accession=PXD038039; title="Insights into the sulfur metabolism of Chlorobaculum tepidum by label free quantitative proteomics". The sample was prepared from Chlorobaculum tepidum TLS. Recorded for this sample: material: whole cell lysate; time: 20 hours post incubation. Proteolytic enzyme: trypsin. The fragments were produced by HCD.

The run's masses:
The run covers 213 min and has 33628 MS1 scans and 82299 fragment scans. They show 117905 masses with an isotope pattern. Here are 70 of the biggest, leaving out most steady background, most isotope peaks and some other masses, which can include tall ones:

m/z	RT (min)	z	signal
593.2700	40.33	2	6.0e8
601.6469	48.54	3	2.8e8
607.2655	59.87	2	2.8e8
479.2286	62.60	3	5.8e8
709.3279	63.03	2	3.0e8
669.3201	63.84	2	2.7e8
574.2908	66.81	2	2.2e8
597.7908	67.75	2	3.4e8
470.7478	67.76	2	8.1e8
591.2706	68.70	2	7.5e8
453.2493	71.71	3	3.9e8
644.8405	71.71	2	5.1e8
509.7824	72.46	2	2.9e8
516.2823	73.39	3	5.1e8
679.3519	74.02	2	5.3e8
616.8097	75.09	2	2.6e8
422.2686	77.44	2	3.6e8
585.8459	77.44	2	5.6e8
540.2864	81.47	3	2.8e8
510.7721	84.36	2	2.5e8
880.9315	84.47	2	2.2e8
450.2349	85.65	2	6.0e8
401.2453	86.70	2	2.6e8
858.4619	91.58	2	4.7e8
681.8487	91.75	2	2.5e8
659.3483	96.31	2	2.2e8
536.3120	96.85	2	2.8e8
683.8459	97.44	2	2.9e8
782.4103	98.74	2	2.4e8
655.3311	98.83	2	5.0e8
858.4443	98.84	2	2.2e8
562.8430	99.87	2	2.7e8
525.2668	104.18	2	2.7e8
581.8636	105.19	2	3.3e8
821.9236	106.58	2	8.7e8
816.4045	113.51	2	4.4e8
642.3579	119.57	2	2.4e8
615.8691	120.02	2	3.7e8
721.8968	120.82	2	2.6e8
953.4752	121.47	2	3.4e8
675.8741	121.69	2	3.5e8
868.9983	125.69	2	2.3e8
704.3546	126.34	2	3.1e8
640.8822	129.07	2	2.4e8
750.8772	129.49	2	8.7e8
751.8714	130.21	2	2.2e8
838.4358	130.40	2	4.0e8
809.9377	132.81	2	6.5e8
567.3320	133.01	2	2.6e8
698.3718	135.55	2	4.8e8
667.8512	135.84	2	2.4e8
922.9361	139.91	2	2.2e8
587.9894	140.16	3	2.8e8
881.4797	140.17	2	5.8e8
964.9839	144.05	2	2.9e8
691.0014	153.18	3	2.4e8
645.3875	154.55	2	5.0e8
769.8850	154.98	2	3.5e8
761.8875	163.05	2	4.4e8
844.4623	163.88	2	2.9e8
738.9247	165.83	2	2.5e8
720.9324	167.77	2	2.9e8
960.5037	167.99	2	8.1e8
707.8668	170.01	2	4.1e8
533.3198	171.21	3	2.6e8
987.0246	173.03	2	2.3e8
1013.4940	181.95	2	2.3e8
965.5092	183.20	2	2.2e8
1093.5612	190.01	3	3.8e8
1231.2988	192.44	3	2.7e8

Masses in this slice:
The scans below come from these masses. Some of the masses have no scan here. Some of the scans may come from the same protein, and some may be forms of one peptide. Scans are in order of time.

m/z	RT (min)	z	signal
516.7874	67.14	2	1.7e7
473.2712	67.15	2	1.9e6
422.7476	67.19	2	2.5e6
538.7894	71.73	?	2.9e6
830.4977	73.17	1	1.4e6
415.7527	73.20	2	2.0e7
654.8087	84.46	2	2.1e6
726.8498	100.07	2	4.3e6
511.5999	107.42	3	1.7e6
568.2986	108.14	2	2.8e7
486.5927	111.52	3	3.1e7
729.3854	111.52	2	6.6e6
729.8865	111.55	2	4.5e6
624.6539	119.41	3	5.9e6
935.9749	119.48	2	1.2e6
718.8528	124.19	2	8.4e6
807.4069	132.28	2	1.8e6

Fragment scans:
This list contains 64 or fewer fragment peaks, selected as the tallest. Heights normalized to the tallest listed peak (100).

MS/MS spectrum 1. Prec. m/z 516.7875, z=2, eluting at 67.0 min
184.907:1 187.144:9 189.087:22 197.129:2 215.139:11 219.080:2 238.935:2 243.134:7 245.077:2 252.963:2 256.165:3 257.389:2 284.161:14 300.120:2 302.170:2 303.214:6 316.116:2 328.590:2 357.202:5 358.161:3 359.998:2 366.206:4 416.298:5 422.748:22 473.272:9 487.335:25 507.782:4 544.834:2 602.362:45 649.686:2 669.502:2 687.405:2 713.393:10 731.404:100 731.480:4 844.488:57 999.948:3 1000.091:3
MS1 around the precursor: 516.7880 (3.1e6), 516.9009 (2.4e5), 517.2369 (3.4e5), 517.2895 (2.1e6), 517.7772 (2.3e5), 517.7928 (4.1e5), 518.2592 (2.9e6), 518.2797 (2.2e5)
Interpreted peaks:
ion	m/z
y2 +KR	303.214
y3 +L	416.298
y4 +A	487.335
y5 +D	602.362
y6 +E	731.404
y6^2+	366.206
y7 +I	844.488
y7^2+	422.748
y8^2+ +T	473.272
b2 +ST	189.087
b3 +I	302.170
y6-H2O	713.393
y6-H2O^2+	357.202
b3-H2O	284.161
precursor-H2O^2+	507.782
int. TI-CO	187.144
int. TI-H2O	197.129
int. TI	215.139
int. IE	243.134
int. ED	245.077
int. EDA	316.116
int. IED	358.161
Best hit: STIEDALKR [high]
From: ATP-dependent Clp protease, ATP-binding subunit ClpC (clpC, Q8KFX9)

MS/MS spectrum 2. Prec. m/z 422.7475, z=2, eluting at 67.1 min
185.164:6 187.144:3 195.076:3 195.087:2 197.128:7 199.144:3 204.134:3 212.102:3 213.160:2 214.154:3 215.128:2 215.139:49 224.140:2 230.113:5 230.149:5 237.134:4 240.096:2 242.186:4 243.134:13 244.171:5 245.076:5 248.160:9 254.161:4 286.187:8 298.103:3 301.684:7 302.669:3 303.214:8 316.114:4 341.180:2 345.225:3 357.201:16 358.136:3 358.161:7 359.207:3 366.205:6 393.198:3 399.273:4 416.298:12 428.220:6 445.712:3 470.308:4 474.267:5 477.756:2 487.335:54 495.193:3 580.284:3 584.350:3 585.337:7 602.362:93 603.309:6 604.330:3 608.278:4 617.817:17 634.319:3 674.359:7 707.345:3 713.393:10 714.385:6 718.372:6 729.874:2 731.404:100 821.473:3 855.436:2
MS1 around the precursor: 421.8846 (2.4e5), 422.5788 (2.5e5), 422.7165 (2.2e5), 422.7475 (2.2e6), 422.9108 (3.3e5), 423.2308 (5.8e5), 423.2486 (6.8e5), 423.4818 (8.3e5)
Relative to scan 1, the neutral mass is about 188.08 Da lighter. Shared peaks include scan 1's y2, y3, y4, y5, y6 and y6^2+.
Interpreted peaks:
ion	m/z
y2 +KR	303.214
y3 +L	416.298
y4 +A	487.335
y4^2+	244.171
y5 +D	602.362
y5^2+	301.684
y6 +E	731.404
y6^2+	366.205
b2 +IE	243.134
b3 +D	358.161
y2-NH3	286.187
y3-NH3	399.273
y4-NH3	470.308
y5-H2O	584.350
y5-NH3	585.337
y6-H2O	713.393
y6-H2O^2+	357.201
a2	215.139
int. LK	242.186
int. ED	245.076
int. EDA-H2O	298.103
int. EDA	316.114
Best hit: IEDALKR [high]
From: ATP-dependent Clp protease, ATP-binding subunit ClpC (clpC, Q8KFX9)

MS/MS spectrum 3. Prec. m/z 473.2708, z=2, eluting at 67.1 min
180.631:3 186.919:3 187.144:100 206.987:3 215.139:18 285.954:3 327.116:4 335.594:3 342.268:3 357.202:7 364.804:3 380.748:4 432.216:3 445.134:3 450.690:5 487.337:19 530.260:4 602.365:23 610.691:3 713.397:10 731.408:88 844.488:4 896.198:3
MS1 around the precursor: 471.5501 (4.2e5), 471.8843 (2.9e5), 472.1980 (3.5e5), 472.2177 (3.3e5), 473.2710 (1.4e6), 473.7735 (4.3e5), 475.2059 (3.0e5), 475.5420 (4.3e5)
Relative to scan 1, the neutral mass is about 87.03 Da lighter. The two peak together, so the shorter may have broken off the longer in the ion source. Recurring here: scan 1's y4, y5, y6 and y7. Moved by the same mass: scan 1's b3 to 215.139 (b2 here).
Interpreted peaks:
ion	m/z
y4	487.337
y5 +D	602.365
y6 +E	731.408
y7 +I	844.488
b2 +TI	215.139
y6-H2O	713.397
y6-H2O^2+	357.202
a2	187.144
Best hit: TIEDALKR [high]
From: ATP-dependent Clp protease, ATP-binding subunit ClpC (clpC, Q8KFX9)

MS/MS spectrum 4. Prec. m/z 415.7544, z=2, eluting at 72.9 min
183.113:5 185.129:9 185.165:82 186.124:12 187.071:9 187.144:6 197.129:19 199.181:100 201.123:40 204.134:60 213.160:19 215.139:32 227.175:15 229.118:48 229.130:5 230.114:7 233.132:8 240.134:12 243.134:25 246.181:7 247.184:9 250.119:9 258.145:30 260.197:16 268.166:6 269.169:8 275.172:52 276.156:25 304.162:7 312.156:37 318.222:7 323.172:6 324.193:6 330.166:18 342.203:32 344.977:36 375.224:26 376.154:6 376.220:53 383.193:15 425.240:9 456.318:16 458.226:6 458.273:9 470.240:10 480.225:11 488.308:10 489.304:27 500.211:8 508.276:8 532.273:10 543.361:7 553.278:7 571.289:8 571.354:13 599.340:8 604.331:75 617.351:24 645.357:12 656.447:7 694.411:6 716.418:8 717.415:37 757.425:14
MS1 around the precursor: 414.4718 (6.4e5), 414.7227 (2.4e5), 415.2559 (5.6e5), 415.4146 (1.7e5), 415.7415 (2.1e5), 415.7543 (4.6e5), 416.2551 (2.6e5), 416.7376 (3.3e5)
Interpreted peaks:
ion	m/z
y2 +GK	204.134
y3 +A	275.172
y4 +T	376.220
y5 +I	489.304
y6 +D	604.331
y7 +I	717.415
b2 +II	227.175
b3 +D	342.203
y2-H2O	186.124
y3-NH3	258.145
b3-H2O	324.193
a2	199.181
int. TAG	230.114
int. DIT-H2O	312.156
int. DIT	330.166
Best hit: IIDITAGK [high]
From: ATP-dependent Clp protease, ATP-binding subunit ClpC (clpC, Q8KFX9)

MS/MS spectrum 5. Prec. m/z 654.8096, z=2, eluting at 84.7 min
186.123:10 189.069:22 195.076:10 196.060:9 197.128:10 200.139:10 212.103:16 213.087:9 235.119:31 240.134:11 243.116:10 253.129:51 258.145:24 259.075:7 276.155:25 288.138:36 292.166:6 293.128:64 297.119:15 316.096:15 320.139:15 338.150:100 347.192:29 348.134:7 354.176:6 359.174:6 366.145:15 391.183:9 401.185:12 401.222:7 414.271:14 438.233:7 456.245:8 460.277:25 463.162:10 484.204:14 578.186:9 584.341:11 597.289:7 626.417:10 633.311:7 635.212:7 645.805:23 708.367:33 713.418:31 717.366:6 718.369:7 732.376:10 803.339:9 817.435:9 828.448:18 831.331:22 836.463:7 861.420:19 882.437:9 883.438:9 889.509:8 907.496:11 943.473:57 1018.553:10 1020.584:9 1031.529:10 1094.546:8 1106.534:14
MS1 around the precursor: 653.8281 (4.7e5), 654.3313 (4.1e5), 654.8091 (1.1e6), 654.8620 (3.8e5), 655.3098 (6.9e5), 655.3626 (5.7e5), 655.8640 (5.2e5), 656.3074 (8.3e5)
Interpreted peaks:
ion	m/z
y2 +EK	276.155
y3 +D	391.183
y5 +EI	633.311
y6 +V	732.376
y7 +E	861.420
y9 +GI	1031.529
y2-H2O	258.145
b2-CH4SO	213.087
b2-H2O	259.075
b3-H2O	316.096
Best hit: EM(+15.99)GIEVEIDEK with an M+1 precursor [fairly high]
From: ATP-dependent Clp protease, ATP-binding subunit ClpC (clpC, Q8KFX9)

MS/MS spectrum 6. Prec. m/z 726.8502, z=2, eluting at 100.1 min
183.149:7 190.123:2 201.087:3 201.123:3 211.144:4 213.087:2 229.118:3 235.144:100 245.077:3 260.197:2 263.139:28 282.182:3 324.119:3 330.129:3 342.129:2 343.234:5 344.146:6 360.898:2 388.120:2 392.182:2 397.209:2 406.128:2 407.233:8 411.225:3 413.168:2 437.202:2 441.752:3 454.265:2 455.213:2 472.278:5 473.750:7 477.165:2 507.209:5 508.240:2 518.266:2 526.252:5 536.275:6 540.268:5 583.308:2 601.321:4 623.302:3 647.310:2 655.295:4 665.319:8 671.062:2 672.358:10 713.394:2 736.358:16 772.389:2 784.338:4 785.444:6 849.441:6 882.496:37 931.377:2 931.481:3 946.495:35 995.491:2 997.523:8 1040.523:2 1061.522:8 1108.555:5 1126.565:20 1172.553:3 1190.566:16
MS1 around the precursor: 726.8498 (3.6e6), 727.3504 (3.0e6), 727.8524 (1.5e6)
Interpreted peaks:
ion	m/z
y2 +LK	260.197
y3 +M(+15.99)	407.233
y4 +E	536.275
y5 +E	665.319
y6 +A	736.358
y7 +L	849.441
y8 +P	946.495
y8^2+	473.750
y9 +D	1061.522
y10 +E	1190.566
b2 +YV	263.139
b3 +E	392.182
b4 +D	507.209
y3-CH4SO	343.234
y4-CH4SO	472.278
y4-H2O	518.266
y5-CH4SO	601.321
y5-H2O	647.310
y6-CH4SO	672.358
y7-CH4SO	785.444
y8-CH4SO	882.496
y8-CH4SO^2+	441.752
y9-CH4SO	997.523
y10-CH4SO	1126.565
y10-H2O	1172.553
a2	235.144
int. PL-CO	183.149
int. AE	201.087
int. VE-CO	201.123
int. PL	211.144
int. DP	213.087
int. VE	229.118
int. ED	245.077
int. PLA	282.182
int. EDP-H2O	324.119
int. AEE	330.129
int. EDP	342.129
int. VED	344.146
int. EEM(+15.99)-H2O	388.120
int. DPLA	397.209
int. EEM(+15.99)	406.128
int. PLAE	411.225
int. EDPL	455.213
int. AEEM(+15.99)	477.165
int. PLAEE	540.268
Best hit: YVEDPLAEEM(+15.99)LK [high]
From: ATP-dependent Clp protease, ATP-binding subunit ClpC (clpC, Q8KFX9)

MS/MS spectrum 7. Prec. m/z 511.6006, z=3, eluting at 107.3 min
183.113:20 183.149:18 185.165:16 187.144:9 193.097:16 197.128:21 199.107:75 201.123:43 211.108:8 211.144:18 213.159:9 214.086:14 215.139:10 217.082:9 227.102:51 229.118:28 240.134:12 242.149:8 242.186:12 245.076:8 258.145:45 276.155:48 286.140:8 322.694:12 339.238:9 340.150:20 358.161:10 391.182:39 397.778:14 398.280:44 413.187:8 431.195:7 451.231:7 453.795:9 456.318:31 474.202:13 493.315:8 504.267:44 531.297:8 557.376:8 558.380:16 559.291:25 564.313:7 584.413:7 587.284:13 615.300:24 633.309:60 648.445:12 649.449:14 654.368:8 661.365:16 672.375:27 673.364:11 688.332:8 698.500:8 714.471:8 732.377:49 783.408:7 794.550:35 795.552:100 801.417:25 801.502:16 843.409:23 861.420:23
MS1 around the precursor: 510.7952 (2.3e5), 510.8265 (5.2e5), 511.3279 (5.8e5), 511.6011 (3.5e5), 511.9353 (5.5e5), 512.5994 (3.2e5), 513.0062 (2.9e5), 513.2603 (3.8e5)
Interpreted peaks:
ion	m/z
y2 +EK	276.155
y3 +D	391.182
y4 +I	504.267
y5 +E	633.309
y6 +V	732.377
y7 +E	861.420
b2 +LK	242.186
b5 +EMG	559.291
b6 +I	672.375
b7 +E	801.417
y2-H2O	258.145
y5-H2O	615.300
y7-H2O	843.409
b6-H2O	654.368
b7-H2O	783.408
a5	531.297
int. EVE-H2O	340.150
int. EVE	358.161
int. EMGI	431.195
Best hit: LKEMGIEVEIDEK [high]
From: ATP-dependent Clp protease, ATP-binding subunit ClpC (clpC, Q8KFX9)

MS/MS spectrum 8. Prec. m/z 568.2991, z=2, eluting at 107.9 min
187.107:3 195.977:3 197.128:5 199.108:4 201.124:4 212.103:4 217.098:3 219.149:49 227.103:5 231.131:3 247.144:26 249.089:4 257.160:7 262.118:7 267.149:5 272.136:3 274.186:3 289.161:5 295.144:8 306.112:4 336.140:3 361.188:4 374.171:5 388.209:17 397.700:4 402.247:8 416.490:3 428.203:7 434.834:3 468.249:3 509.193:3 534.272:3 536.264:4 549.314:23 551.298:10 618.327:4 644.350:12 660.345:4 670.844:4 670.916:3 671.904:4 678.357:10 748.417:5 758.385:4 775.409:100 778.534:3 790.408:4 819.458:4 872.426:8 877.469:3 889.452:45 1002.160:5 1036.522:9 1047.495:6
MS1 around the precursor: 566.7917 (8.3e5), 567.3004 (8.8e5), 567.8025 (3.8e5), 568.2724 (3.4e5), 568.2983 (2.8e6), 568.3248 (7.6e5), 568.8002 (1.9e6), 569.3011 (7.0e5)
Interpreted peaks:
ion	m/z
y2 +NR	289.161
y3 +L	402.247
y4 +F	549.314
y5 +E	678.357
y6 +P	775.409
y6^2+	388.209
y7 +N	889.452
y8 +F	1036.522
b2 +VF	247.144
b3 +N	361.188
y2-NH3	272.136
y5-H2O	660.345
y6-NH3	758.385
y7-NH3	872.426
a2	219.149
int. PE-CO	199.108
int. NP	212.103
int. PE	227.103
int. FN	262.118
int. PEF	374.171
Best hit: VFNPEFLNR [high]
From: ATP-dependent Clp protease, ATP-binding subunit ClpC (clpC, Q8KFX9)

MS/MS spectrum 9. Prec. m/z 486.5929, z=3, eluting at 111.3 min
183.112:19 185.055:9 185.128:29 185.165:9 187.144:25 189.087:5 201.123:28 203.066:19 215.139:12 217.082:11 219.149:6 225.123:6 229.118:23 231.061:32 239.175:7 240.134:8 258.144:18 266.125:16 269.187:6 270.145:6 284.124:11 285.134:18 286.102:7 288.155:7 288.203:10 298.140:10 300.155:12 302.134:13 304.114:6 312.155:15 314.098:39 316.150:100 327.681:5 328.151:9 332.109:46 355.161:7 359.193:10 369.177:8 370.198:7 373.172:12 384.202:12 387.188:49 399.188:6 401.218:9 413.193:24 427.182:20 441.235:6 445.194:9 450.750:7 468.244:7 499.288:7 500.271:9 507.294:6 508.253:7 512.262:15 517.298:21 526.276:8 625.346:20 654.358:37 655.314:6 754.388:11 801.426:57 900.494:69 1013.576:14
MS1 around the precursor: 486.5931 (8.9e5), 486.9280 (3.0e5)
Interpreted peaks:
ion	m/z
y4	517.298
y5 +H	654.358
y5^2+	327.681
y6 +F	801.426
y6^2+	401.218
y7 +V	900.494
y7^2+	450.750
y8 +I	1013.576
y8^2+	507.294
b2 +ID	229.118
b4 +DT	445.194
y2-H2O	258.144
y4-H2O	499.288
y4-NH3	500.271
b4-H2O	427.182
a2	201.123
a3	316.150
int. TI-CO	187.144
int. DT-CO	189.087
int. DD-CO	203.066
int. TI	215.139
int. DT	217.082
int. DD	231.061
int. HQ	266.125
int. FH	285.134
int. DDT-H2O	314.098
int. DDT	332.109
int. VFH	384.202
int. FHQ	413.193
int. HQLE	508.253
int. VFHQ	512.262
int. FHQL	526.276
Best hit: IDDTIVFHQLEK [high]
From: ATP-dependent Clp protease, ATP-binding subunit ClpC (clpC, Q8KFX9)

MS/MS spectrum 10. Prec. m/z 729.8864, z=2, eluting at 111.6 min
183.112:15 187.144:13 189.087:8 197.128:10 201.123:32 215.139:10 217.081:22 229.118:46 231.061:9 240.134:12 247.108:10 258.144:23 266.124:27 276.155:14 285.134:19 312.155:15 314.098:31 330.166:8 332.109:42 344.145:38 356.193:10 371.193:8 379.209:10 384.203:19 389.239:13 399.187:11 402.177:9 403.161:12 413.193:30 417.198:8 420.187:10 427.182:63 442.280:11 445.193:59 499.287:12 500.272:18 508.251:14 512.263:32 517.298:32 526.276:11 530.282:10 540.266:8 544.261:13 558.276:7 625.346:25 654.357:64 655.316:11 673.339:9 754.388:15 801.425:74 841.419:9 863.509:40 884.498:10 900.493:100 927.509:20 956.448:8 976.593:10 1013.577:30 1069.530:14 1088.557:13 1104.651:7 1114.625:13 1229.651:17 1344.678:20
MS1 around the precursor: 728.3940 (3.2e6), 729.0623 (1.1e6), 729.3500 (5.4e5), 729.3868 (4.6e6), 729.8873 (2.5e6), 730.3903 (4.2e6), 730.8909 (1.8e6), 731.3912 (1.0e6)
Interpreted peaks:
ion	m/z
y2 +EK	276.155
y3 +L	389.239
y4 +Q	517.298
y5 +H	654.357
y6 +F	801.425
y7 +V	900.493
y8 +I	1013.577
y9 +T	1114.625
y10 +D	1229.651
y11 +D	1344.678
b2 +ID	229.118
b3 +D	344.145
b4 +T	445.193
b5 +I	558.276
b9	1069.530
y2-H2O	258.144
y4-H2O	499.287
y4-NH3	500.272
b4-H2O	427.182
b5-H2O	540.266
a2	201.123
a4	417.198
a5	530.282
int. TI-CO	187.144
int. DT-CO	189.087
int. TI-H2O	197.128
int. TI	215.139
int. DT	217.081
int. DD	231.061
int. HQ	266.124
int. FH	285.134
int. DTI-H2O	312.155
int. DDT-H2O	314.098
int. DTI	330.166
int. DDT	332.109
int. QLE	371.193
int. HQL	379.209
int. VFH	384.203
int. FHQ	413.193
int. HQLE	508.251
int. VFHQ	512.263
int. FHQL	526.276
Best hit: IDDTIVFHQLEK with an M+1 precursor [high]
From: ATP-dependent Clp protease, ATP-binding subunit ClpC (clpC, Q8KFX9)

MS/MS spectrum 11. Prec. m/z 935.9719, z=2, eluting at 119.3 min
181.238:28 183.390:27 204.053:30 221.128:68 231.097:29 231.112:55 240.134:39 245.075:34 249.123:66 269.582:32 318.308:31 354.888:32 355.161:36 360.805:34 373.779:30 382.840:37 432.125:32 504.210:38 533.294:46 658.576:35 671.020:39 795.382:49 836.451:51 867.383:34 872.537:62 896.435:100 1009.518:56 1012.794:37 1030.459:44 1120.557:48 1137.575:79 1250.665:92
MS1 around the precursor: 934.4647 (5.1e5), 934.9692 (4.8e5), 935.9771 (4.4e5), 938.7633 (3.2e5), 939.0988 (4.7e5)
Interpreted peaks:
ion	m/z
y4	533.294
y6 +FD	795.382
y7 +T	896.435
y8 +I	1009.518
y9 +Q	1137.575
y10 +I	1250.665
b2 +FT	249.123
y9-NH3	1120.557
b2-H2O	231.112
b5-H2O	504.210
a2	221.128
int. TE	231.097
int. DE	245.075
Best hit: FTEGSVIQITFDEKEK [fairly high]
From: ATP-dependent Clp protease, ATP-binding subunit ClpC (clpC, Q8KFX9)

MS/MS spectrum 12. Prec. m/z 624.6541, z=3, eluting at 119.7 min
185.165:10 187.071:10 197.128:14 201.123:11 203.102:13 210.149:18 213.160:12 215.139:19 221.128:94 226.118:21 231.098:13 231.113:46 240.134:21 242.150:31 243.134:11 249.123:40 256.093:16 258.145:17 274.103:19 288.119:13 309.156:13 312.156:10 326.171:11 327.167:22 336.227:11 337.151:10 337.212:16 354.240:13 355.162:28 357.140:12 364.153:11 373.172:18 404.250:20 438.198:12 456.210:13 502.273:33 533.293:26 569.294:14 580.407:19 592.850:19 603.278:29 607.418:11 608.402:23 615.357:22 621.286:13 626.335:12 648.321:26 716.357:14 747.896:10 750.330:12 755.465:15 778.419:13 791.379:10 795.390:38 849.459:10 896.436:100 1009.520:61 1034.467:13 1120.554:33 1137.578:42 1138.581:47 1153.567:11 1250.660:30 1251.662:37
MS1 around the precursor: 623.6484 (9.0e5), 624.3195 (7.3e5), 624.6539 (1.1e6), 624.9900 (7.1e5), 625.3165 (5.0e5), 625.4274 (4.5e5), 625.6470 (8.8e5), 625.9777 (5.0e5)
Interpreted peaks:
ion	m/z
y3 +KEK	404.250
y4 +E	533.293
y5 +D	648.321
y6 +F	795.390
y7 +T	896.436
y8 +I	1009.520
y9 +Q	1137.578
y9^2+	569.294
y10 +I	1250.660
b2 +FT	249.123
b6	621.286
y2-H2O	258.145
y9-NH3	1120.554
b2-H2O	231.113
b6-H2O	603.278
b7-H2O	716.357
a2	221.128
int. VI-CO	185.165
int. EG	187.071
int. IT-H2O	197.128
int. TE-CO	203.102
int. VI	213.160
int. IT	215.139
int. TE	231.098
int. IQ	242.150
int. EGS-H2O	256.093
int. EGS	274.103
int. TEG	288.119
int. DEK-H2O	355.162
int. TFD	364.153
int. DEK	373.172
y9 iso1	1138.581
y10 iso1	1251.662
Best hit: FTEGSVIQITFDEKEK with an M+1 precursor [high]
From: ATP-dependent Clp protease, ATP-binding subunit ClpC (clpC, Q8KFX9)

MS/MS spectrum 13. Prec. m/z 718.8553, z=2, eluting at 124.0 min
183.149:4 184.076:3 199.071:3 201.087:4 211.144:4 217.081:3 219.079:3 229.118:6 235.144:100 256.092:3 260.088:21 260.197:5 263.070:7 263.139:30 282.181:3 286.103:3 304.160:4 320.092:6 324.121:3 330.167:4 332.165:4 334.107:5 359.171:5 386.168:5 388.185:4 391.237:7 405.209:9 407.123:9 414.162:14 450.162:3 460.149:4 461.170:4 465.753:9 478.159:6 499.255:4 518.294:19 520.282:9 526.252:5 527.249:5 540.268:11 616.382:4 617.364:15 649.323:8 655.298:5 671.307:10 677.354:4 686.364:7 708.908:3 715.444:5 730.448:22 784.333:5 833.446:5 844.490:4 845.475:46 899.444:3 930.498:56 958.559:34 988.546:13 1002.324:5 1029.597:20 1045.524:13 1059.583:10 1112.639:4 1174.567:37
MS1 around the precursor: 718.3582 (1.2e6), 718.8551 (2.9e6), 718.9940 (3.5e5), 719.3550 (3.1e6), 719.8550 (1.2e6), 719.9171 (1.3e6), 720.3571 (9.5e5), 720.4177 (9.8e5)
Relative to scan 6, this peptide measures about 15.99 Da lighter. The peaks in common include that scan's b2 and y2. Shifted by that mass: that scan's y3 to 391.237, y4 to 520.282, y5 to 649.323, y7 to 833.446, y8 to 930.498.
Interpreted peaks:
ion	m/z
y2 +LK	260.197
y3 +M	391.237
y4 +E	520.282
y5 +E	649.323
y7 +LA	833.446
y8 +P	930.498
y8^2+	465.753
y9 +D	1045.524
y10 +E	1174.567
b2 +YV	263.139
a2	235.144
int. PLA	282.181
int. AEEM	461.170
int. PLAEE	540.268
int. PLAEEM	671.307
Best hit: YVEDPLAEEMLK [fairly high]
From: ATP-dependent Clp protease, ATP-binding subunit ClpC (clpC, Q8KFX9)
Looks chimeric with: SGDM(+15.99)ALDLVLTER [z=2] - b3 260.088, y2 304.160, y3 405.209, b4 407.123, b5 478.159, y4 518.294, y5 617.364, y6 730.448, y7 845.475, y8 958.559, y9 1029.597

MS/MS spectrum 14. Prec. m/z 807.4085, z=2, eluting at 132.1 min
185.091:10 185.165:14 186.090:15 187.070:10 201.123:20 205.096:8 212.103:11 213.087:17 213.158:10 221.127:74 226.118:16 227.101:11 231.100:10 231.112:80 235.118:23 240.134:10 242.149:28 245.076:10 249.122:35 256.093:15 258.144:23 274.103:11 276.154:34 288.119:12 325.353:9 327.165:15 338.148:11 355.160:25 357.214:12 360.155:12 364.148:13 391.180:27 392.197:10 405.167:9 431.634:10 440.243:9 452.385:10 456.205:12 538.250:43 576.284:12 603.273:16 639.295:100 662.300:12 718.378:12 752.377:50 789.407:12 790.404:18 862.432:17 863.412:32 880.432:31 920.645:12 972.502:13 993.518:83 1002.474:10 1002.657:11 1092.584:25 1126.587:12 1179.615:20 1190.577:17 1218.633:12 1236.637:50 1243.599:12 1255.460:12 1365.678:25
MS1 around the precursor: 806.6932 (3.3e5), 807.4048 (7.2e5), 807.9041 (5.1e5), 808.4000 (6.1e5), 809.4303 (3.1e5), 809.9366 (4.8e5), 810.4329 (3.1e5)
Against scan 11, this peptide measures about 257.13 Da lighter. Shared peaks include that scan's b2. Shifted by that mass: that scan's y6 to 538.250 (y4 here), y7 to 639.295 (y5 here), y8 to 752.377 (y6 here), y9 to 880.432 (y7 here), y10 to 993.518 (y8 here).
Interpreted peaks:
ion	m/z
y2 +EK	276.154
y3 +D	391.180
y4 +F	538.250
y5 +T	639.295
y6 +I	752.377
y7 +Q	880.432
y8 +I	993.518
y9 +V	1092.584
y10 +S	1179.615
y11 +G	1236.637
y12 +E	1365.678
b2 +FT	249.122
b8	862.432
y2-H2O	258.144
y7-NH3	863.412
y11-H2O	1218.633
b2-H2O	231.112
b3-H2O	360.155
b6-H2O	603.273
a2	221.127
int. VI-CO	185.165
int. EG	187.070
int. VI	213.158
int. IQ	242.149
int. DE	245.076
int. EGS-H2O	256.093
int. EGS	274.103
int. TEG	288.119
int. GSVI	357.214
int. TFD	364.148
Best hit: FTEGSVIQITFDEK [high]
From: ATP-dependent Clp protease, ATP-binding subunit ClpC (clpC, Q8KFX9)

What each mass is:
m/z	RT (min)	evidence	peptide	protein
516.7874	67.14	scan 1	STIEDALKR	clpC
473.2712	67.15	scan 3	TIEDALKR	clpC
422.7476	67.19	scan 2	IEDALKR	clpC
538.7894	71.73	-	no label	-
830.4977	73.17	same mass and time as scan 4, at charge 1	IIDITAGK	clpC
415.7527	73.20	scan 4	IIDITAGK	clpC
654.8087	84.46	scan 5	EM(+15.99)GIEVEIDEK with an M+1 precursor	clpC
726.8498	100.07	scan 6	YVEDPLAEEM(+15.99)LK	clpC
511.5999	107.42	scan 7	LKEMGIEVEIDEK	clpC
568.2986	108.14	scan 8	VFNPEFLNR	clpC
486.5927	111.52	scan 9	IDDTIVFHQLEK	clpC
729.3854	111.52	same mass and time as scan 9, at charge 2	IDDTIVFHQLEK	clpC
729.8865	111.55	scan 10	IDDTIVFHQLEK with an M+1 precursor	clpC
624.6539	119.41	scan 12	FTEGSVIQITFDEKEK with an M+1 precursor	clpC
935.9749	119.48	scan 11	FTEGSVIQITFDEKEK	clpC
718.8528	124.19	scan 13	YVEDPLAEEMLK	clpC
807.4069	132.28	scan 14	FTEGSVIQITFDEK	clpC

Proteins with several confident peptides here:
- Scans 1, 2, 3, 4, 5, 6, 7, 8, 9, 10, 11, 12, 13 and 14: 11 peptides of ATP-dependent Clp protease, ATP-binding subunit ClpC (clpC, Q8KFX9). These scans cover residues 713-742, 748-755, 760-772, 798-809 and 812-827 of its 854 residues.